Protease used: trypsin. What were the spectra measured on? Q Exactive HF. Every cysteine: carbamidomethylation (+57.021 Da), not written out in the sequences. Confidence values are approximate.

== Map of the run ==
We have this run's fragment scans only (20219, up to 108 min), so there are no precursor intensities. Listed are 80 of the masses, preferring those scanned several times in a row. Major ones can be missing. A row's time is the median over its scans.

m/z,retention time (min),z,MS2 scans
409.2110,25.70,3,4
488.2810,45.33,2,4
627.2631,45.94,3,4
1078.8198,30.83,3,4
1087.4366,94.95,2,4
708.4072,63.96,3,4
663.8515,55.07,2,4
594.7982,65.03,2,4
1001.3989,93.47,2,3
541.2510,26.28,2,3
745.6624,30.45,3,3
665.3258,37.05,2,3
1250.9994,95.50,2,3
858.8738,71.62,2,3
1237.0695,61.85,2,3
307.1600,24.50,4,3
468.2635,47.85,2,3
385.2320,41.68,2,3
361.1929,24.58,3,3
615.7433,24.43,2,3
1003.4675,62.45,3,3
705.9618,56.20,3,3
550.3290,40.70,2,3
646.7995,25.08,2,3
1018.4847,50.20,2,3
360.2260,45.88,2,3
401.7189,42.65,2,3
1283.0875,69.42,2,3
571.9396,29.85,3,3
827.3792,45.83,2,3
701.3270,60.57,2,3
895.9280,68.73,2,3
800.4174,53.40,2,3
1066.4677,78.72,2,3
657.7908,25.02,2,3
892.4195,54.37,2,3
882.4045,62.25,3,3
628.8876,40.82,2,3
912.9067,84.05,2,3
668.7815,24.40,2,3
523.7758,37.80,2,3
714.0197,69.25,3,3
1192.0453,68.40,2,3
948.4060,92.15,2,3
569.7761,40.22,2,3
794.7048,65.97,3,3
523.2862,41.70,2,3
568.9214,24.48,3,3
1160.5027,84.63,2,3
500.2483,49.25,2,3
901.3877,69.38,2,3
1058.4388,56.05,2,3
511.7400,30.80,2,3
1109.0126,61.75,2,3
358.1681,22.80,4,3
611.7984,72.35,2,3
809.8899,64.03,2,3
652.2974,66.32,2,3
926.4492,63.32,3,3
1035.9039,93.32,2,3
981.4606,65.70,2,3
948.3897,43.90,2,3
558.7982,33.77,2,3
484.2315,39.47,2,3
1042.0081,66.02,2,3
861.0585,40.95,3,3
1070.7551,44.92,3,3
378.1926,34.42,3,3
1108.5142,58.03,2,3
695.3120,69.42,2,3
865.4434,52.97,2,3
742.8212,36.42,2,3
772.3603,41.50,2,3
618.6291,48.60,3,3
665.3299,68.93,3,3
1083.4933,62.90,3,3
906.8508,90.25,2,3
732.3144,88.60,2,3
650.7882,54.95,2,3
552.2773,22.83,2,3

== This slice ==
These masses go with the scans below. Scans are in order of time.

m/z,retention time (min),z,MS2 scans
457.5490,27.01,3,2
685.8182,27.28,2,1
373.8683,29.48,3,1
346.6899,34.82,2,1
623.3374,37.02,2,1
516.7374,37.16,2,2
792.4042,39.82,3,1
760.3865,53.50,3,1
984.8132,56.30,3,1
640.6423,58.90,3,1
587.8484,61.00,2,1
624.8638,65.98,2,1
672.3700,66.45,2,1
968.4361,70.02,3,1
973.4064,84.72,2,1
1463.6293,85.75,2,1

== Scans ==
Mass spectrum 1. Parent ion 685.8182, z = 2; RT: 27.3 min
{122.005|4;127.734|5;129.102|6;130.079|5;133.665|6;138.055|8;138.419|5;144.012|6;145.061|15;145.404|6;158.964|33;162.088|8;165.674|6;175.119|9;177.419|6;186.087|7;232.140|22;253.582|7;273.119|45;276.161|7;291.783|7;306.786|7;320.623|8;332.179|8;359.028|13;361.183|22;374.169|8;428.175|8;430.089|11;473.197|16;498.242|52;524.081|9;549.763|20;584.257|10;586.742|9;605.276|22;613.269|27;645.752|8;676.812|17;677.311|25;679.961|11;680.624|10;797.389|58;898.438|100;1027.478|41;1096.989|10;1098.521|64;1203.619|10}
Fragment ions: 175.12 (y1); 232.14 (y2); 361.18 (y3); 498.24 (y4); 613.27 (y5); 797.39 (y7); 898.44 (y8); 1027.48 (y9); 1098.52 (y10); 549.76 (y10++); 145.06 (b2); 273.12 (b3); 473.20 (b5); 605.28 (y11-NH3++); 676.81 (parent-H2O++); 677.31 (parent-NH3++); 186.09 (int(GQ))
Plausible peptides:
- SGQAETLADHEGR	99%

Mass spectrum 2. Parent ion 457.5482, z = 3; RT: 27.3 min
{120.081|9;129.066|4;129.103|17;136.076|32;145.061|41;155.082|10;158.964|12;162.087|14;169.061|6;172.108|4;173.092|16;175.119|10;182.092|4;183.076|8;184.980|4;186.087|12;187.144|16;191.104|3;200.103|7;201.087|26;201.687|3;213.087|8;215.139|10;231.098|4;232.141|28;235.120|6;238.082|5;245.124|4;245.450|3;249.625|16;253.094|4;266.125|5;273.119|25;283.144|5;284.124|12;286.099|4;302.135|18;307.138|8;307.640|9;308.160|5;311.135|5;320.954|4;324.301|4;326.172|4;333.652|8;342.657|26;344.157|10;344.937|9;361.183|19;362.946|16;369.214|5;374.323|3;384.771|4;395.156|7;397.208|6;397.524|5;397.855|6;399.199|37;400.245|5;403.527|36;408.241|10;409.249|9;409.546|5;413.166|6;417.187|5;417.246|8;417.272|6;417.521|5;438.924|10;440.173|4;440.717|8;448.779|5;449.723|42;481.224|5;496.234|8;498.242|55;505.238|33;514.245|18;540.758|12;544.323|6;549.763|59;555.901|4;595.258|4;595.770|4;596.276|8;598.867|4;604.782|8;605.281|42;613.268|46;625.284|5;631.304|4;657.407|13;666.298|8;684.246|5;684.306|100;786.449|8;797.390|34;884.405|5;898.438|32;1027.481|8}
Same neutral mass as scan 1, at another charge and at about the same time. Recurring here: scan 1's y2, y3, y4, y5, y7, y8, y9 and y10++.
Fragment ions: 175.12 (y1); 232.14 (y2); 361.18 (y3); 498.24 (y4); 249.63 (y4++); 613.27 (y5); 307.14 (y5++); 684.31 (y6); 342.66 (y6++); 797.39 (y7); 399.20 (y7++); 898.44 (y8); 449.72 (y8++); 1027.48 (y9); 514.25 (y9++); 549.76 (y10++); 145.06 (b2); 273.12 (b3); 344.16 (b4); 595.26 (y5-H2O); 666.30 (y6-H2O); 333.65 (y6-H2O++); 440.72 (y8-H2O++); 505.24 (y9-H2O++); 540.76 (y10-H2O++); 604.78 (y11-H2O++); 605.28 (y11-NH3++); 245.12 (a3); 172.11 (int(QA-CO)); 173.09 (int(AE-CO)); 183.08 (int(AE-H2O)); 186.09 (int(GQ)); 187.14 (int(TL-CO)); 200.10 (int(QA)); 201.09 (int(AE)); 213.09 (int(ET-H2O)); 215.14 (int(TL)); 231.10 (int(ET)); 253.09 (int(DH)); 284.12 (int(AET-H2O)); 302.14 (int(AET))
Plausible peptides:
- SGQAETLADHEGR	99%

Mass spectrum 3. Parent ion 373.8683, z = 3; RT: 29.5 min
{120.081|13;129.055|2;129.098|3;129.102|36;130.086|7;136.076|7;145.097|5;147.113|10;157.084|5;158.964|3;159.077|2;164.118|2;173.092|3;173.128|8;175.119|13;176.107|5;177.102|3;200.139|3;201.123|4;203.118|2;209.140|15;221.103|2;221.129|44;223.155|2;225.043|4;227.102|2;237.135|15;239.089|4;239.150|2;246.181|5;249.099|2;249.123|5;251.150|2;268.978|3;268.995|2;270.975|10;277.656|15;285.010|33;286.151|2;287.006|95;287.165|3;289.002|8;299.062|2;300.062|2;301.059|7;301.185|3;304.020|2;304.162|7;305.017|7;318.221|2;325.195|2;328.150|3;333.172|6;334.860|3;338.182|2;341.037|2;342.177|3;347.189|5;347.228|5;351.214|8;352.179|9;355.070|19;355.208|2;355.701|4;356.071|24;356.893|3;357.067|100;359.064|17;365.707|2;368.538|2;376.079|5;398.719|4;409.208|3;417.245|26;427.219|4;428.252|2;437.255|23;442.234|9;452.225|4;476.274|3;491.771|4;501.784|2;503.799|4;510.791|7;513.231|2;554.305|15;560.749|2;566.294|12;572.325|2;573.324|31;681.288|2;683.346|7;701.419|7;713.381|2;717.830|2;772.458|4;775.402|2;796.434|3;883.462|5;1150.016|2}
Fragment ions: 175.12 (y1); 304.16 (y2); 417.25 (y3); 554.31 (y4); 277.66 (y4++); 683.35 (y5); 342.18 (y5++); 796.43 (y6); 398.72 (y6++); 883.46 (y7); 442.23 (y7++); 491.77 (y8++); 237.14 (b2); 437.26 (b4); 566.29 (b5); 352.18 (b6++); 286.15 (y2-H2O); 333.17 (y5-H2O++); 209.14 (a2)
Plausible peptides:
- HVSLEHIER	99%
Likely also present: TFTAKPETVK, charge 3, m/z 374.54; its peaks: 147.11 (y1); 246.18 (y2); 249.12 (b2); 347.23 (y3); 476.27 (y4); 573.32 (y5); 701.42 (y6); 772.46 (y7); 775.40 (b7)

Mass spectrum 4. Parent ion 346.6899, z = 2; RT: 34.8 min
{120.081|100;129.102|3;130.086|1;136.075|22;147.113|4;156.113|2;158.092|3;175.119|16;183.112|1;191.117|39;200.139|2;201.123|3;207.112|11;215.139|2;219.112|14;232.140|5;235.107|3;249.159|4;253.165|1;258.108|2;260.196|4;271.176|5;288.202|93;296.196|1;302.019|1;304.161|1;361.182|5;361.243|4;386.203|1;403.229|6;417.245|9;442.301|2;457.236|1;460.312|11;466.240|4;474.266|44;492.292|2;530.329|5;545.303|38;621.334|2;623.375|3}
Fragment ions: 147.11 (y1); 403.23 (y4); 474.27 (y5); 545.30 (y6); 219.11 (b2); 129.10 (y1-H2O); 130.09 (y1-NH3); 386.20 (y4-NH3); 457.24 (y5-NH3); 191.12 (a2); 120.08 (imm(F))
Plausible peptides:
- FAAGAQK	90%

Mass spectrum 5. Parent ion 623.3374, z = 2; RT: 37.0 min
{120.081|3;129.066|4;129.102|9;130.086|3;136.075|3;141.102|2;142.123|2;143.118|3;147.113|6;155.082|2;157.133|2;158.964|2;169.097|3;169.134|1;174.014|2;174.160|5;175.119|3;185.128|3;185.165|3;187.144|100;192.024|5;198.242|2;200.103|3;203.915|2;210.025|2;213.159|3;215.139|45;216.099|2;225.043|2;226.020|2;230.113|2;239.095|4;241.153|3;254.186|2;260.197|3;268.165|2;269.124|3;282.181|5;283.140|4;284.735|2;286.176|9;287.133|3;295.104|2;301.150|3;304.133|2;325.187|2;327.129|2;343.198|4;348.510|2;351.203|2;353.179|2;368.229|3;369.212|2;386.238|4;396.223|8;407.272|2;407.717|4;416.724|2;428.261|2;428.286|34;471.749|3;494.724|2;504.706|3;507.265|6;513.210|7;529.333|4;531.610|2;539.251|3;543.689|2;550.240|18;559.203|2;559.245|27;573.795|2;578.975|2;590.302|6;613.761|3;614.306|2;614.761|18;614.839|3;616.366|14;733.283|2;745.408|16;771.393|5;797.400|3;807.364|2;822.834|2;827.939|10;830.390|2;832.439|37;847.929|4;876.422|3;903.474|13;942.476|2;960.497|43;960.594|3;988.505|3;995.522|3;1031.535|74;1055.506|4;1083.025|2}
Fragment ions: 147.11 (y1); 260.20 (y2); 428.29 (y4); 529.33 (y5); 616.37 (y6); 745.41 (y7); 832.44 (y8); 416.72 (y8++); 903.47 (y9); 960.50 (y10); 1031.54 (y11); 215.14 (b2); 286.18 (b3); 343.20 (b4); 129.10 (y1-H2O); 130.09 (y1-NH3); 407.72 (y8-H2O++); 471.75 (y10-H2O++); 507.27 (y11-H2O++); 268.17 (b3-H2O); 325.19 (b4-H2O); 396.22 (b5-H2O); 187.14 (a2); 129.07 (int(AG)); 141.10 (int(PA-CO)); 157.13 (int(LA-CO)); 169.10 (int(PA)); 185.13 (int(LA)); 200.10 (int(AGA)); 216.10 (int(GAS)); 282.18 (int(PAI)); 287.13 (int(AGAS))
Plausible peptides:
- TLAGASESTPAIK	99%

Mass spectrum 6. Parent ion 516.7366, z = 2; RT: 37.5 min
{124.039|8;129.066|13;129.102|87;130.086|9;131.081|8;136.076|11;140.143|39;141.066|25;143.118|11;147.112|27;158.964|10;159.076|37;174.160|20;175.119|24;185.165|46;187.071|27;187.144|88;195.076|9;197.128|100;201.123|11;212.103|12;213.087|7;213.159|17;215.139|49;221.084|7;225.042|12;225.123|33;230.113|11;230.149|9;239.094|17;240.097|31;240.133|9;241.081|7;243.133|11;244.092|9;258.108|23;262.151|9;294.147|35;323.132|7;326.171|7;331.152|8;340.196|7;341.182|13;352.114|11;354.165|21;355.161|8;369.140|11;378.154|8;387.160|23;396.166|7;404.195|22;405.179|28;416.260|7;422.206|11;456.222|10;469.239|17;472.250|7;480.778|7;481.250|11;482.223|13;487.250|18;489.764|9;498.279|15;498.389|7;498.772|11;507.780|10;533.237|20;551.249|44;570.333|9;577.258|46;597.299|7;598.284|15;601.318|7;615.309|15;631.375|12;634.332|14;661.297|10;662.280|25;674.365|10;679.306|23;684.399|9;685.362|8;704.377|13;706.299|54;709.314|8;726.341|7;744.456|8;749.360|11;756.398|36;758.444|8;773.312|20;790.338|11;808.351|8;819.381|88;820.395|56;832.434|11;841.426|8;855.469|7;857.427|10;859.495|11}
Fragment ions: 147.11 (y1); 294.15 (y2); 422.21 (y3); 551.25 (y4); 679.31 (y5); 808.35 (y6); 225.12 (b2); 354.17 (b3); 482.22 (b4); 129.10 (y1-H2O); 130.09 (y1-NH3); 230.15 (y2-CH4SO); 404.20 (y3-H2O); 405.18 (y3-NH3); 487.25 (y4-CH4SO); 533.24 (y4-H2O); 615.31 (y5-CH4SO); 661.30 (y5-H2O); 662.28 (y5-NH3); 331.15 (y5-H2O++); 790.34 (y6-H2O); 396.17 (y6-NH3++); 197.13 (a2); 326.17 (a3)
Plausible peptides:
- [Gln->pyro-Glu]-QLEQEQM[Oxidation]K	65%
- [Gln->pyro-Glu]-QIEQEQM[Oxidation]K	30%

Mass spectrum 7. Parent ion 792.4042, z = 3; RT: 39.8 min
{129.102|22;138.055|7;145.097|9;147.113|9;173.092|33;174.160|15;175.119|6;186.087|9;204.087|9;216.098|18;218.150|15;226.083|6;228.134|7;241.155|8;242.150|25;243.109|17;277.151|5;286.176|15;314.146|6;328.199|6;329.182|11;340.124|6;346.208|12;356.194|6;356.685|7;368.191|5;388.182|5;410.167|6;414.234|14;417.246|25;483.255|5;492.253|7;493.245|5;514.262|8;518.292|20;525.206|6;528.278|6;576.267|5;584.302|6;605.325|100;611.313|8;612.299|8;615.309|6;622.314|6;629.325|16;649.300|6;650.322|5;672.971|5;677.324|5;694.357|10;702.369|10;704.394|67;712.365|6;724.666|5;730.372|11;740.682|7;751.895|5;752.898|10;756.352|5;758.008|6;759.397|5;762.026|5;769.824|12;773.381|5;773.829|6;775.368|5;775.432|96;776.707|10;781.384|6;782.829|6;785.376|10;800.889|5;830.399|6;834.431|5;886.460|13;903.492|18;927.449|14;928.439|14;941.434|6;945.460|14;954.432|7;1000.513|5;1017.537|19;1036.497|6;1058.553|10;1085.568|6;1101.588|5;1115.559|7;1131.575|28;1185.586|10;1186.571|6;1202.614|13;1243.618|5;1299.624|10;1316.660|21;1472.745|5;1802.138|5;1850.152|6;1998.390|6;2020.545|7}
Fragment ions: 147.11 (y1); 218.15 (y2); 346.21 (y3); 417.25 (y4); 518.29 (y5); 605.33 (y6); 704.39 (y7); 775.43 (y8); 903.49 (y9); 1017.54 (y10); 1131.58 (y11); 1202.61 (y12); 1316.66 (y13); 173.09 (b2); 286.18 (b3); 414.23 (b4); 528.28 (b5); 629.33 (b6); 730.37 (b7); 945.46 (b9); 1058.55 (b10); 1243.62 (b12); 129.10 (y1-H2O); 328.20 (y3-H2O); 329.18 (y3-NH3); 886.46 (y9-NH3); 1000.51 (y10-NH3); 1185.59 (y12-NH3); 1299.62 (y13-NH3); 650.32 (y13-NH3++); 1036.50 (y20-NH3++); 611.31 (b6-H2O); 612.30 (b6-NH3); 712.37 (b7-H2O); 927.45 (b9-H2O); 928.44 (b9-NH3); 145.10 (a2); 186.09 (int(NA)); 216.10 (int(NT)); 228.13 (int(IN)); 242.15 (int(IQ)); 243.11 (int(QN)); 314.15 (int(NQA)); 356.19 (int(IQN)); 388.18 (int(STAQ))
Plausible peptides:
- TAIQNTTSQINANNQAVSTAQAK at M+1	99%

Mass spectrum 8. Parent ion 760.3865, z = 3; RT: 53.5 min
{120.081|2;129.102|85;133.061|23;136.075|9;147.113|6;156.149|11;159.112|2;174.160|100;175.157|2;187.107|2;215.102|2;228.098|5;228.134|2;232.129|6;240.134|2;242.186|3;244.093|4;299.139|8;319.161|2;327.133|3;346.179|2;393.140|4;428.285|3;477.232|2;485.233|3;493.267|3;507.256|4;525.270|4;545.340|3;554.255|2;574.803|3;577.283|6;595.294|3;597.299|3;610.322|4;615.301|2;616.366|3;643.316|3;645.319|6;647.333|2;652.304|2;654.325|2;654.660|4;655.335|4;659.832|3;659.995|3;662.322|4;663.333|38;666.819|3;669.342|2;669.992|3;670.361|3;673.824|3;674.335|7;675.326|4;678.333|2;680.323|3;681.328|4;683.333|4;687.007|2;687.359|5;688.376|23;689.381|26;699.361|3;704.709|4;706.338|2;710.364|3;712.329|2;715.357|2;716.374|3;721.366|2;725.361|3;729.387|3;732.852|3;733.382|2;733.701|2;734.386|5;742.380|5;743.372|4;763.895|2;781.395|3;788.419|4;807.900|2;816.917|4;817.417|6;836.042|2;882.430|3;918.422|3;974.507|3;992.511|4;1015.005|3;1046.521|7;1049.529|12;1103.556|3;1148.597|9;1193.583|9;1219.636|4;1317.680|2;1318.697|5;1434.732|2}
Fragment ions: 133.06 (y1); 232.13 (y2); 319.16 (y3); 477.23 (y5); 647.33 (y7); 428.29 (b4); 616.37 (b6); 992.51 (b10); 1049.53 (b11); 525.27 (b11++); 1148.60 (b12); 574.80 (b12++); 1219.64 (b13); 610.32 (b13++); 1318.70 (b14); 781.40 (b16++); 816.92 (b17++); 215.10 (y2-NH3); 817.42 (b17++ iso1)
Plausible peptides:
- KVSISTTM[Oxidation]GAGVAVDQAGLSASVN	99%

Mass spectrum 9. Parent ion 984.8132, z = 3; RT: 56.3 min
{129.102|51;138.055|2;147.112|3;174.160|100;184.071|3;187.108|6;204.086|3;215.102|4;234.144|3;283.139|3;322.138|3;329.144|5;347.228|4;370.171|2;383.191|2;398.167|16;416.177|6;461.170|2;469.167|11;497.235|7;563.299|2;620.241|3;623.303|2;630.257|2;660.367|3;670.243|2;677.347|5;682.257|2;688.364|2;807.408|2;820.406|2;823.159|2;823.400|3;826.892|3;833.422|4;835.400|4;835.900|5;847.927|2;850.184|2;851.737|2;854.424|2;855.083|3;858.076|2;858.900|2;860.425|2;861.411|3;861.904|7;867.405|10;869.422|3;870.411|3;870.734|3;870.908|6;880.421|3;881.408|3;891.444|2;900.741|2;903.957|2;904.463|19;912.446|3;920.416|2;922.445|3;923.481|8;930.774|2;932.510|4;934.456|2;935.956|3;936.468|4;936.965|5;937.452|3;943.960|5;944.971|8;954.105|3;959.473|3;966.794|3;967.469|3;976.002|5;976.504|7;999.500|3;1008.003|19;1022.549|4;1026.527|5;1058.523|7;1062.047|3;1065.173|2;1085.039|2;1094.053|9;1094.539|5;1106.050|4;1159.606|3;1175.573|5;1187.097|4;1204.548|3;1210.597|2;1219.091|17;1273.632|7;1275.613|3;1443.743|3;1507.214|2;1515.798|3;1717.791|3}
Fragment ions: 147.11 (y1); 234.14 (y2); 347.23 (y3); 563.30 (y5); 677.35 (y6); 923.48 (y8); 1022.55 (y9); 1159.61 (y10); 1443.74 (y13); 959.47 (y18++); 1008.00 (y19++); 1058.52 (y20++); 1094.05 (y21++); 1175.57 (y22++); 1219.09 (y23++); 215.10 (b2); 329.14 (b3); 416.18 (b4); 129.10 (y1-H2O); 976.00 (y19-CH4SO++); 1026.53 (y20-CH4SO++); 1062.05 (y21-CH4SO++); 1085.04 (y21-H2O++); 1187.10 (y23-CH4SO++); 398.17 (b4-H2O); 497.24 (b5-H2O); 187.11 (a2); 322.14 (int(SYA)); 976.50 (y19-CH4SO++ iso1)
Plausible peptides:
- DVNSVSYATPAGM[Oxidation]QAQGVHVFVNSEISK at M+1	99%

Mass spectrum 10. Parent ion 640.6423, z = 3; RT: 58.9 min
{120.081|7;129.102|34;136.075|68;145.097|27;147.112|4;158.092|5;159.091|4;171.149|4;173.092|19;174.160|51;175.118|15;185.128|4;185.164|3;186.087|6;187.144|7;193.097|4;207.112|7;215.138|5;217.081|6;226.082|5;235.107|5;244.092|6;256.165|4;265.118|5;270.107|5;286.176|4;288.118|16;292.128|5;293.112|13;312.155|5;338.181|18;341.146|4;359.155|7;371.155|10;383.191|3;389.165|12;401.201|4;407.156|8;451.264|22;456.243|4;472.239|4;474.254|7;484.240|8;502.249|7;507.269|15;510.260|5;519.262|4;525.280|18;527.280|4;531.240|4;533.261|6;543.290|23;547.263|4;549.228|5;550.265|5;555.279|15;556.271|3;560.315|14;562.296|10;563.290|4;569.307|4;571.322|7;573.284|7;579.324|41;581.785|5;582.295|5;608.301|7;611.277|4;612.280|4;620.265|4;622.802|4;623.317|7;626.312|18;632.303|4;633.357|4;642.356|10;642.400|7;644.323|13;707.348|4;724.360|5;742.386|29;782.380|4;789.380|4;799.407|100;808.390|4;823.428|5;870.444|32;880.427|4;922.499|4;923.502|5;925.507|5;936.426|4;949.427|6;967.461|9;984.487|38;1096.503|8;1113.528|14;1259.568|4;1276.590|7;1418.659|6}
Fragment ions: 175.12 (y1); 338.18 (y2); 451.26 (y3); 579.32 (y4); 742.39 (y5); 799.41 (y6); 870.44 (y7); 984.49 (y8); 1113.53 (y9); 1276.59 (y10); 1418.66 (y12); 173.09 (b2); 288.12 (b3); 389.17 (b4); 502.25 (b5); 573.28 (b6); 644.32 (b7); 936.43 (b9); 158.09 (y1-NH3); 562.30 (y4-NH3); 782.38 (y6-NH3); 967.46 (y8-NH3); 1096.50 (y9-NH3); 1259.57 (y10-NH3); 808.39 (y14-NH3++); 270.11 (b3-H2O); 371.16 (b4-H2O); 484.24 (b5-H2O); 555.28 (b6-H2O); 626.31 (b7-H2O); 789.38 (b8-H2O); 145.10 (a2); 474.25 (a5); 185.13 (int(IA)); 186.09 (int(NA)); 187.14 (int(TI-CO)); 207.11 (int(AY-CO)); 215.14 (int(TI)); 217.08 (int(DT)); 226.08 (int(EN-H2O)); 235.11 (int(AY)); 244.09 (int(EN)); 256.17 (int(IAA)); 265.12 (int(YE-CO)); 286.18 (int(TIA)); 292.13 (int(YQ)); 293.11 (int(YE)); 401.20 (int(ADTI)); 407.16 (int(YEN)); 136.08 (imm(Y))
Plausible peptides:
- TADTIAAYENAGYQLYR	99%

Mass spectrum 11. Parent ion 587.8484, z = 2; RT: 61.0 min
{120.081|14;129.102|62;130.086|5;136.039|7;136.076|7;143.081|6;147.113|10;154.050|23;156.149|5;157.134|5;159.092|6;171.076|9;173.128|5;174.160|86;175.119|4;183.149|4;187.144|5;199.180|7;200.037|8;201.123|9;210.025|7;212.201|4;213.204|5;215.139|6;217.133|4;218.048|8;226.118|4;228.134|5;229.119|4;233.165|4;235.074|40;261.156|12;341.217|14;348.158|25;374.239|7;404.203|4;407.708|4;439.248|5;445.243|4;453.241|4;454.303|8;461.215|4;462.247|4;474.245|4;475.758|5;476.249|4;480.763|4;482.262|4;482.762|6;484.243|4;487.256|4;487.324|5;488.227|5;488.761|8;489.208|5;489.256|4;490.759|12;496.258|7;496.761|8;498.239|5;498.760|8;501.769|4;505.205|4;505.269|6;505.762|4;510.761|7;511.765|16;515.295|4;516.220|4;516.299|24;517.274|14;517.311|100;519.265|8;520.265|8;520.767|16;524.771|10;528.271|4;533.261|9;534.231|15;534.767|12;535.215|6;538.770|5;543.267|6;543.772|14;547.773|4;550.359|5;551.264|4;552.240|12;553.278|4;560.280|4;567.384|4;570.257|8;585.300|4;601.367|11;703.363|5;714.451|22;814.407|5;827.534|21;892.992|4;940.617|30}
Fragment ions: 147.11 (y1); 261.16 (y2); 374.24 (y3); 487.32 (y4); 601.37 (y5); 714.45 (y6); 827.53 (y7); 940.62 (y8); 235.07 (b2); 348.16 (b3); 129.10 (y1-H2O); 130.09 (y1-NH3); 171.08 (b2-CH4SO)
Plausible peptides:
- SM[Oxidation]LLLNLINK	50%
- SM[Oxidation]LLLNLLNK	50%

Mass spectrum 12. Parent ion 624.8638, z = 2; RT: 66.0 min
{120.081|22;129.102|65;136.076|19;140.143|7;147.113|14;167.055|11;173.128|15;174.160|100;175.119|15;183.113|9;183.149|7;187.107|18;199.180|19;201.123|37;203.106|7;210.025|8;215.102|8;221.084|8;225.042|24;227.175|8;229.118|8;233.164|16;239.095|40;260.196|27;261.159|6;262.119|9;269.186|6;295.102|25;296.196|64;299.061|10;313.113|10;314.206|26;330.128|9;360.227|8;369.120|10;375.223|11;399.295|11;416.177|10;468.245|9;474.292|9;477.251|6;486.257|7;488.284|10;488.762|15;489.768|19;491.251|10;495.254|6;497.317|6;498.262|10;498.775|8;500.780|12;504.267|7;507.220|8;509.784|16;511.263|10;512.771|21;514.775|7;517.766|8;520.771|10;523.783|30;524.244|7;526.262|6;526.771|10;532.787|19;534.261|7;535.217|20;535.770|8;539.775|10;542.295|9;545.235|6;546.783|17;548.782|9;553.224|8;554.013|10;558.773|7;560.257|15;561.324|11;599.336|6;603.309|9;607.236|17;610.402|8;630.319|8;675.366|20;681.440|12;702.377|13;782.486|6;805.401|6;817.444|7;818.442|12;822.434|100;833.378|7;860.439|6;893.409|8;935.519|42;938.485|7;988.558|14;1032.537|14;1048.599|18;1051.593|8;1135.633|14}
Fragment ions: 147.11 (y1); 260.20 (y2); 375.22 (y3); 474.29 (y4); 561.32 (y5); 675.37 (y6); 822.43 (y7); 935.52 (y8); 1048.60 (y9); 1135.63 (y10); 201.12 (b2); 314.21 (b3); 129.10 (y1-H2O); 805.40 (y7-NH3); 183.11 (b2-H2O); 296.20 (b3-H2O); 173.13 (a2); 416.18 (int(NSVD)); 488.28 (int(LIFN)); 120.08 (imm(F))
Plausible peptides:
- LSLIFNSVDIK	99%

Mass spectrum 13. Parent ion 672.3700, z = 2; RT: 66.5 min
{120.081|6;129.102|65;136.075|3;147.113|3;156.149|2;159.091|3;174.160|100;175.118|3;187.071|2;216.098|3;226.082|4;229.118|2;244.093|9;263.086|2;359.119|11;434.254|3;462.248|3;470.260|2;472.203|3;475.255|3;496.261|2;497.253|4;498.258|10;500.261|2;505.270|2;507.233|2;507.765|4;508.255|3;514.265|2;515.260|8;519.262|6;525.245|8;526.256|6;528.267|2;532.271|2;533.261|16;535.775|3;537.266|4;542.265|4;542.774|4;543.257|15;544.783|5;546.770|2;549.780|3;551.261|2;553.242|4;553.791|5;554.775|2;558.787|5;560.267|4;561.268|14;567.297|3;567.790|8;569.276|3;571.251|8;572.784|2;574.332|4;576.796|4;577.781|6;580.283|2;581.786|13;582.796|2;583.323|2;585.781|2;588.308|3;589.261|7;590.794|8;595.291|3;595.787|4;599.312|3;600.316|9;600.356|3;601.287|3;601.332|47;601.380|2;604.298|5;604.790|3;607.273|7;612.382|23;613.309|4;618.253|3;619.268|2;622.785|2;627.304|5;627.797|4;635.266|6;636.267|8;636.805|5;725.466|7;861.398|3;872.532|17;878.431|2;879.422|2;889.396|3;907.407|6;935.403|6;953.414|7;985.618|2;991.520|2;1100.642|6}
Fragment ions: 175.12 (y1); 612.38 (y5); 725.47 (y6); 872.53 (y7); 985.62 (y8); 1100.64 (y9); 244.09 (b2); 359.12 (b3); 472.20 (b4); 619.27 (b5); 226.08 (b2-H2O); 216.10 (a2); 120.08 (imm(F))
Plausible peptides:
- NEDIFIPLQVR	90%

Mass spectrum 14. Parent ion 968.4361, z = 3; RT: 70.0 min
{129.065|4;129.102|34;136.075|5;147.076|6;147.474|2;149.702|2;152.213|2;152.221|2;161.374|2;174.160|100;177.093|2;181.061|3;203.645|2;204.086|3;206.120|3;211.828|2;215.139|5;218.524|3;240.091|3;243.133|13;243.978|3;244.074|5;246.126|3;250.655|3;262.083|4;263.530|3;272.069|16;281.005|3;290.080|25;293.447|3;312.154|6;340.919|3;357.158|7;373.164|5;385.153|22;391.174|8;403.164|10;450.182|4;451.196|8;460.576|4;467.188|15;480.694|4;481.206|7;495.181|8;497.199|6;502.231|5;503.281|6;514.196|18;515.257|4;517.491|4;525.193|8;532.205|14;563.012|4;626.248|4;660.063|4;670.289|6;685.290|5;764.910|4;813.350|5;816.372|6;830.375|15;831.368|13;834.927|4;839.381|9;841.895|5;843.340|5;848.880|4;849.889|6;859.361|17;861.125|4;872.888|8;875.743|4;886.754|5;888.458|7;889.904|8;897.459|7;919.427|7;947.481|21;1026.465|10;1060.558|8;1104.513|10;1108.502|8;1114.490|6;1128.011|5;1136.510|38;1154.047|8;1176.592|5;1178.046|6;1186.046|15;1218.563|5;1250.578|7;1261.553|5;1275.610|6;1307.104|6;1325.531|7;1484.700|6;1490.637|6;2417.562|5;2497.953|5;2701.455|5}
Fragment ions: 503.28 (y4); 947.48 (y8); 1060.56 (y9); 1484.70 (y13); 889.90 (y15++); 1026.47 (y18++); 1136.51 (y20++); 1186.05 (y21++); 1250.58 (y22++); 1307.10 (y23++); 290.08 (b2); 403.16 (b3); 532.21 (b4); 129.10 (y1-H2O); 1104.51 (y20-CH4SO++); 1154.05 (y21-CH4SO++); 1218.56 (y22-CH4SO++); 272.07 (b2-H2O); 385.15 (b3-H2O); 514.20 (b4-H2O); 670.29 (b6-H2O); 262.08 (a2); 502.23 (int(CIEV)); 136.08 (imm(Y))
Plausible peptides:
- ECIEVGYSSVM[Oxidation]FDGHDLPFAENLEK at M+1	90%

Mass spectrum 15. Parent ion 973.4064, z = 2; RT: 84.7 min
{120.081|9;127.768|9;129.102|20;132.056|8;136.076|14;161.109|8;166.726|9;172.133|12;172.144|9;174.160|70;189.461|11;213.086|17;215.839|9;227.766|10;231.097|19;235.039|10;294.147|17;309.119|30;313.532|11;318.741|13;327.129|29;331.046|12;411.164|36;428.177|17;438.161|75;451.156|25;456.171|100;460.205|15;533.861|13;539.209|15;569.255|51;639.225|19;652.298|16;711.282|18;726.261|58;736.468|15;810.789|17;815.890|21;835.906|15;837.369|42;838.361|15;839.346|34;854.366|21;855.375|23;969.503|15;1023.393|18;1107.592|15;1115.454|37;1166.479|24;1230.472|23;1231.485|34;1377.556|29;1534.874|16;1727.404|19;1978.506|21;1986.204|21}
Fragment ions: 294.15 (y2); 639.23 (y5); 726.26 (y6); 839.35 (y7); 1115.45 (y9); 1230.47 (y10); 1377.56 (y11); 327.13 (b3); 456.17 (b4); 569.26 (b5); 129.10 (y1-H2O); 460.21 (y4-CH4SO); 1166.48 (y10-CH4SO); 309.12 (b3-H2O); 438.16 (b4-H2O); 428.18 (a4); 539.21 (int(FDFE)); 120.08 (imm(F)); 1231.49 (y10 iso1)
Plausible peptides:
- [Gln->pyro-Glu]-QNTELFDFELSDDDM[Oxidation]K	99%

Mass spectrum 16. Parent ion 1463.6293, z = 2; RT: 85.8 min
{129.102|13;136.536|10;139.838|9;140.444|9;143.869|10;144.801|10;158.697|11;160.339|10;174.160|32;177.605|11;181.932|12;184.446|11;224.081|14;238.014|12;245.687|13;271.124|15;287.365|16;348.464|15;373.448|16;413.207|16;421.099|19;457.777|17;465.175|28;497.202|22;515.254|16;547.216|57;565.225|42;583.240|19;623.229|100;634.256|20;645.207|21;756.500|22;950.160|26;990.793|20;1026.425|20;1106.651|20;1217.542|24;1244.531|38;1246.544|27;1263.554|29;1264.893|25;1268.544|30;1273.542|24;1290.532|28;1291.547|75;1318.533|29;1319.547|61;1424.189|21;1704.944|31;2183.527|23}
Fragment ions: no ion series assigned
Plausible peptides: no peptide assigned

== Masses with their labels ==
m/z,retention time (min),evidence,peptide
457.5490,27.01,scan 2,SGQAETLADHEGR
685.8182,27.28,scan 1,SGQAETLADHEGR
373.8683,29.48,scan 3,HVSLEHIER
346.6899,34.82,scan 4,FAAGAQK
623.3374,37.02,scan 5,TLAGASESTPAIK
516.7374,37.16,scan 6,[Gln->pyro-Glu]-QLEQEQM[Oxidation]K (I or L uncertain)
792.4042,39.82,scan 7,TAIQNTTSQINANNQAVSTAQAK at M+1
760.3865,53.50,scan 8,KVSISTTM[Oxidation]GAGVAVDQAGLSASVN
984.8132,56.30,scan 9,DVNSVSYATPAGM[Oxidation]QAQGVHVFVNSEISK at M+1
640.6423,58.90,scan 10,TADTIAAYENAGYQLYR
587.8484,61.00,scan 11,SM[Oxidation]LLLNLINK (I or L uncertain)
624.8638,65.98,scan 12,LSLIFNSVDIK
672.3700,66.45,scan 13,NEDIFIPLQVR
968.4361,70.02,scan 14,ECIEVGYSSVM[Oxidation]FDGHDLPFAENLEK at M+1
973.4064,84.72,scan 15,[Gln->pyro-Glu]-QNTELFDFELSDDDM[Oxidation]K
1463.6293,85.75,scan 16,no label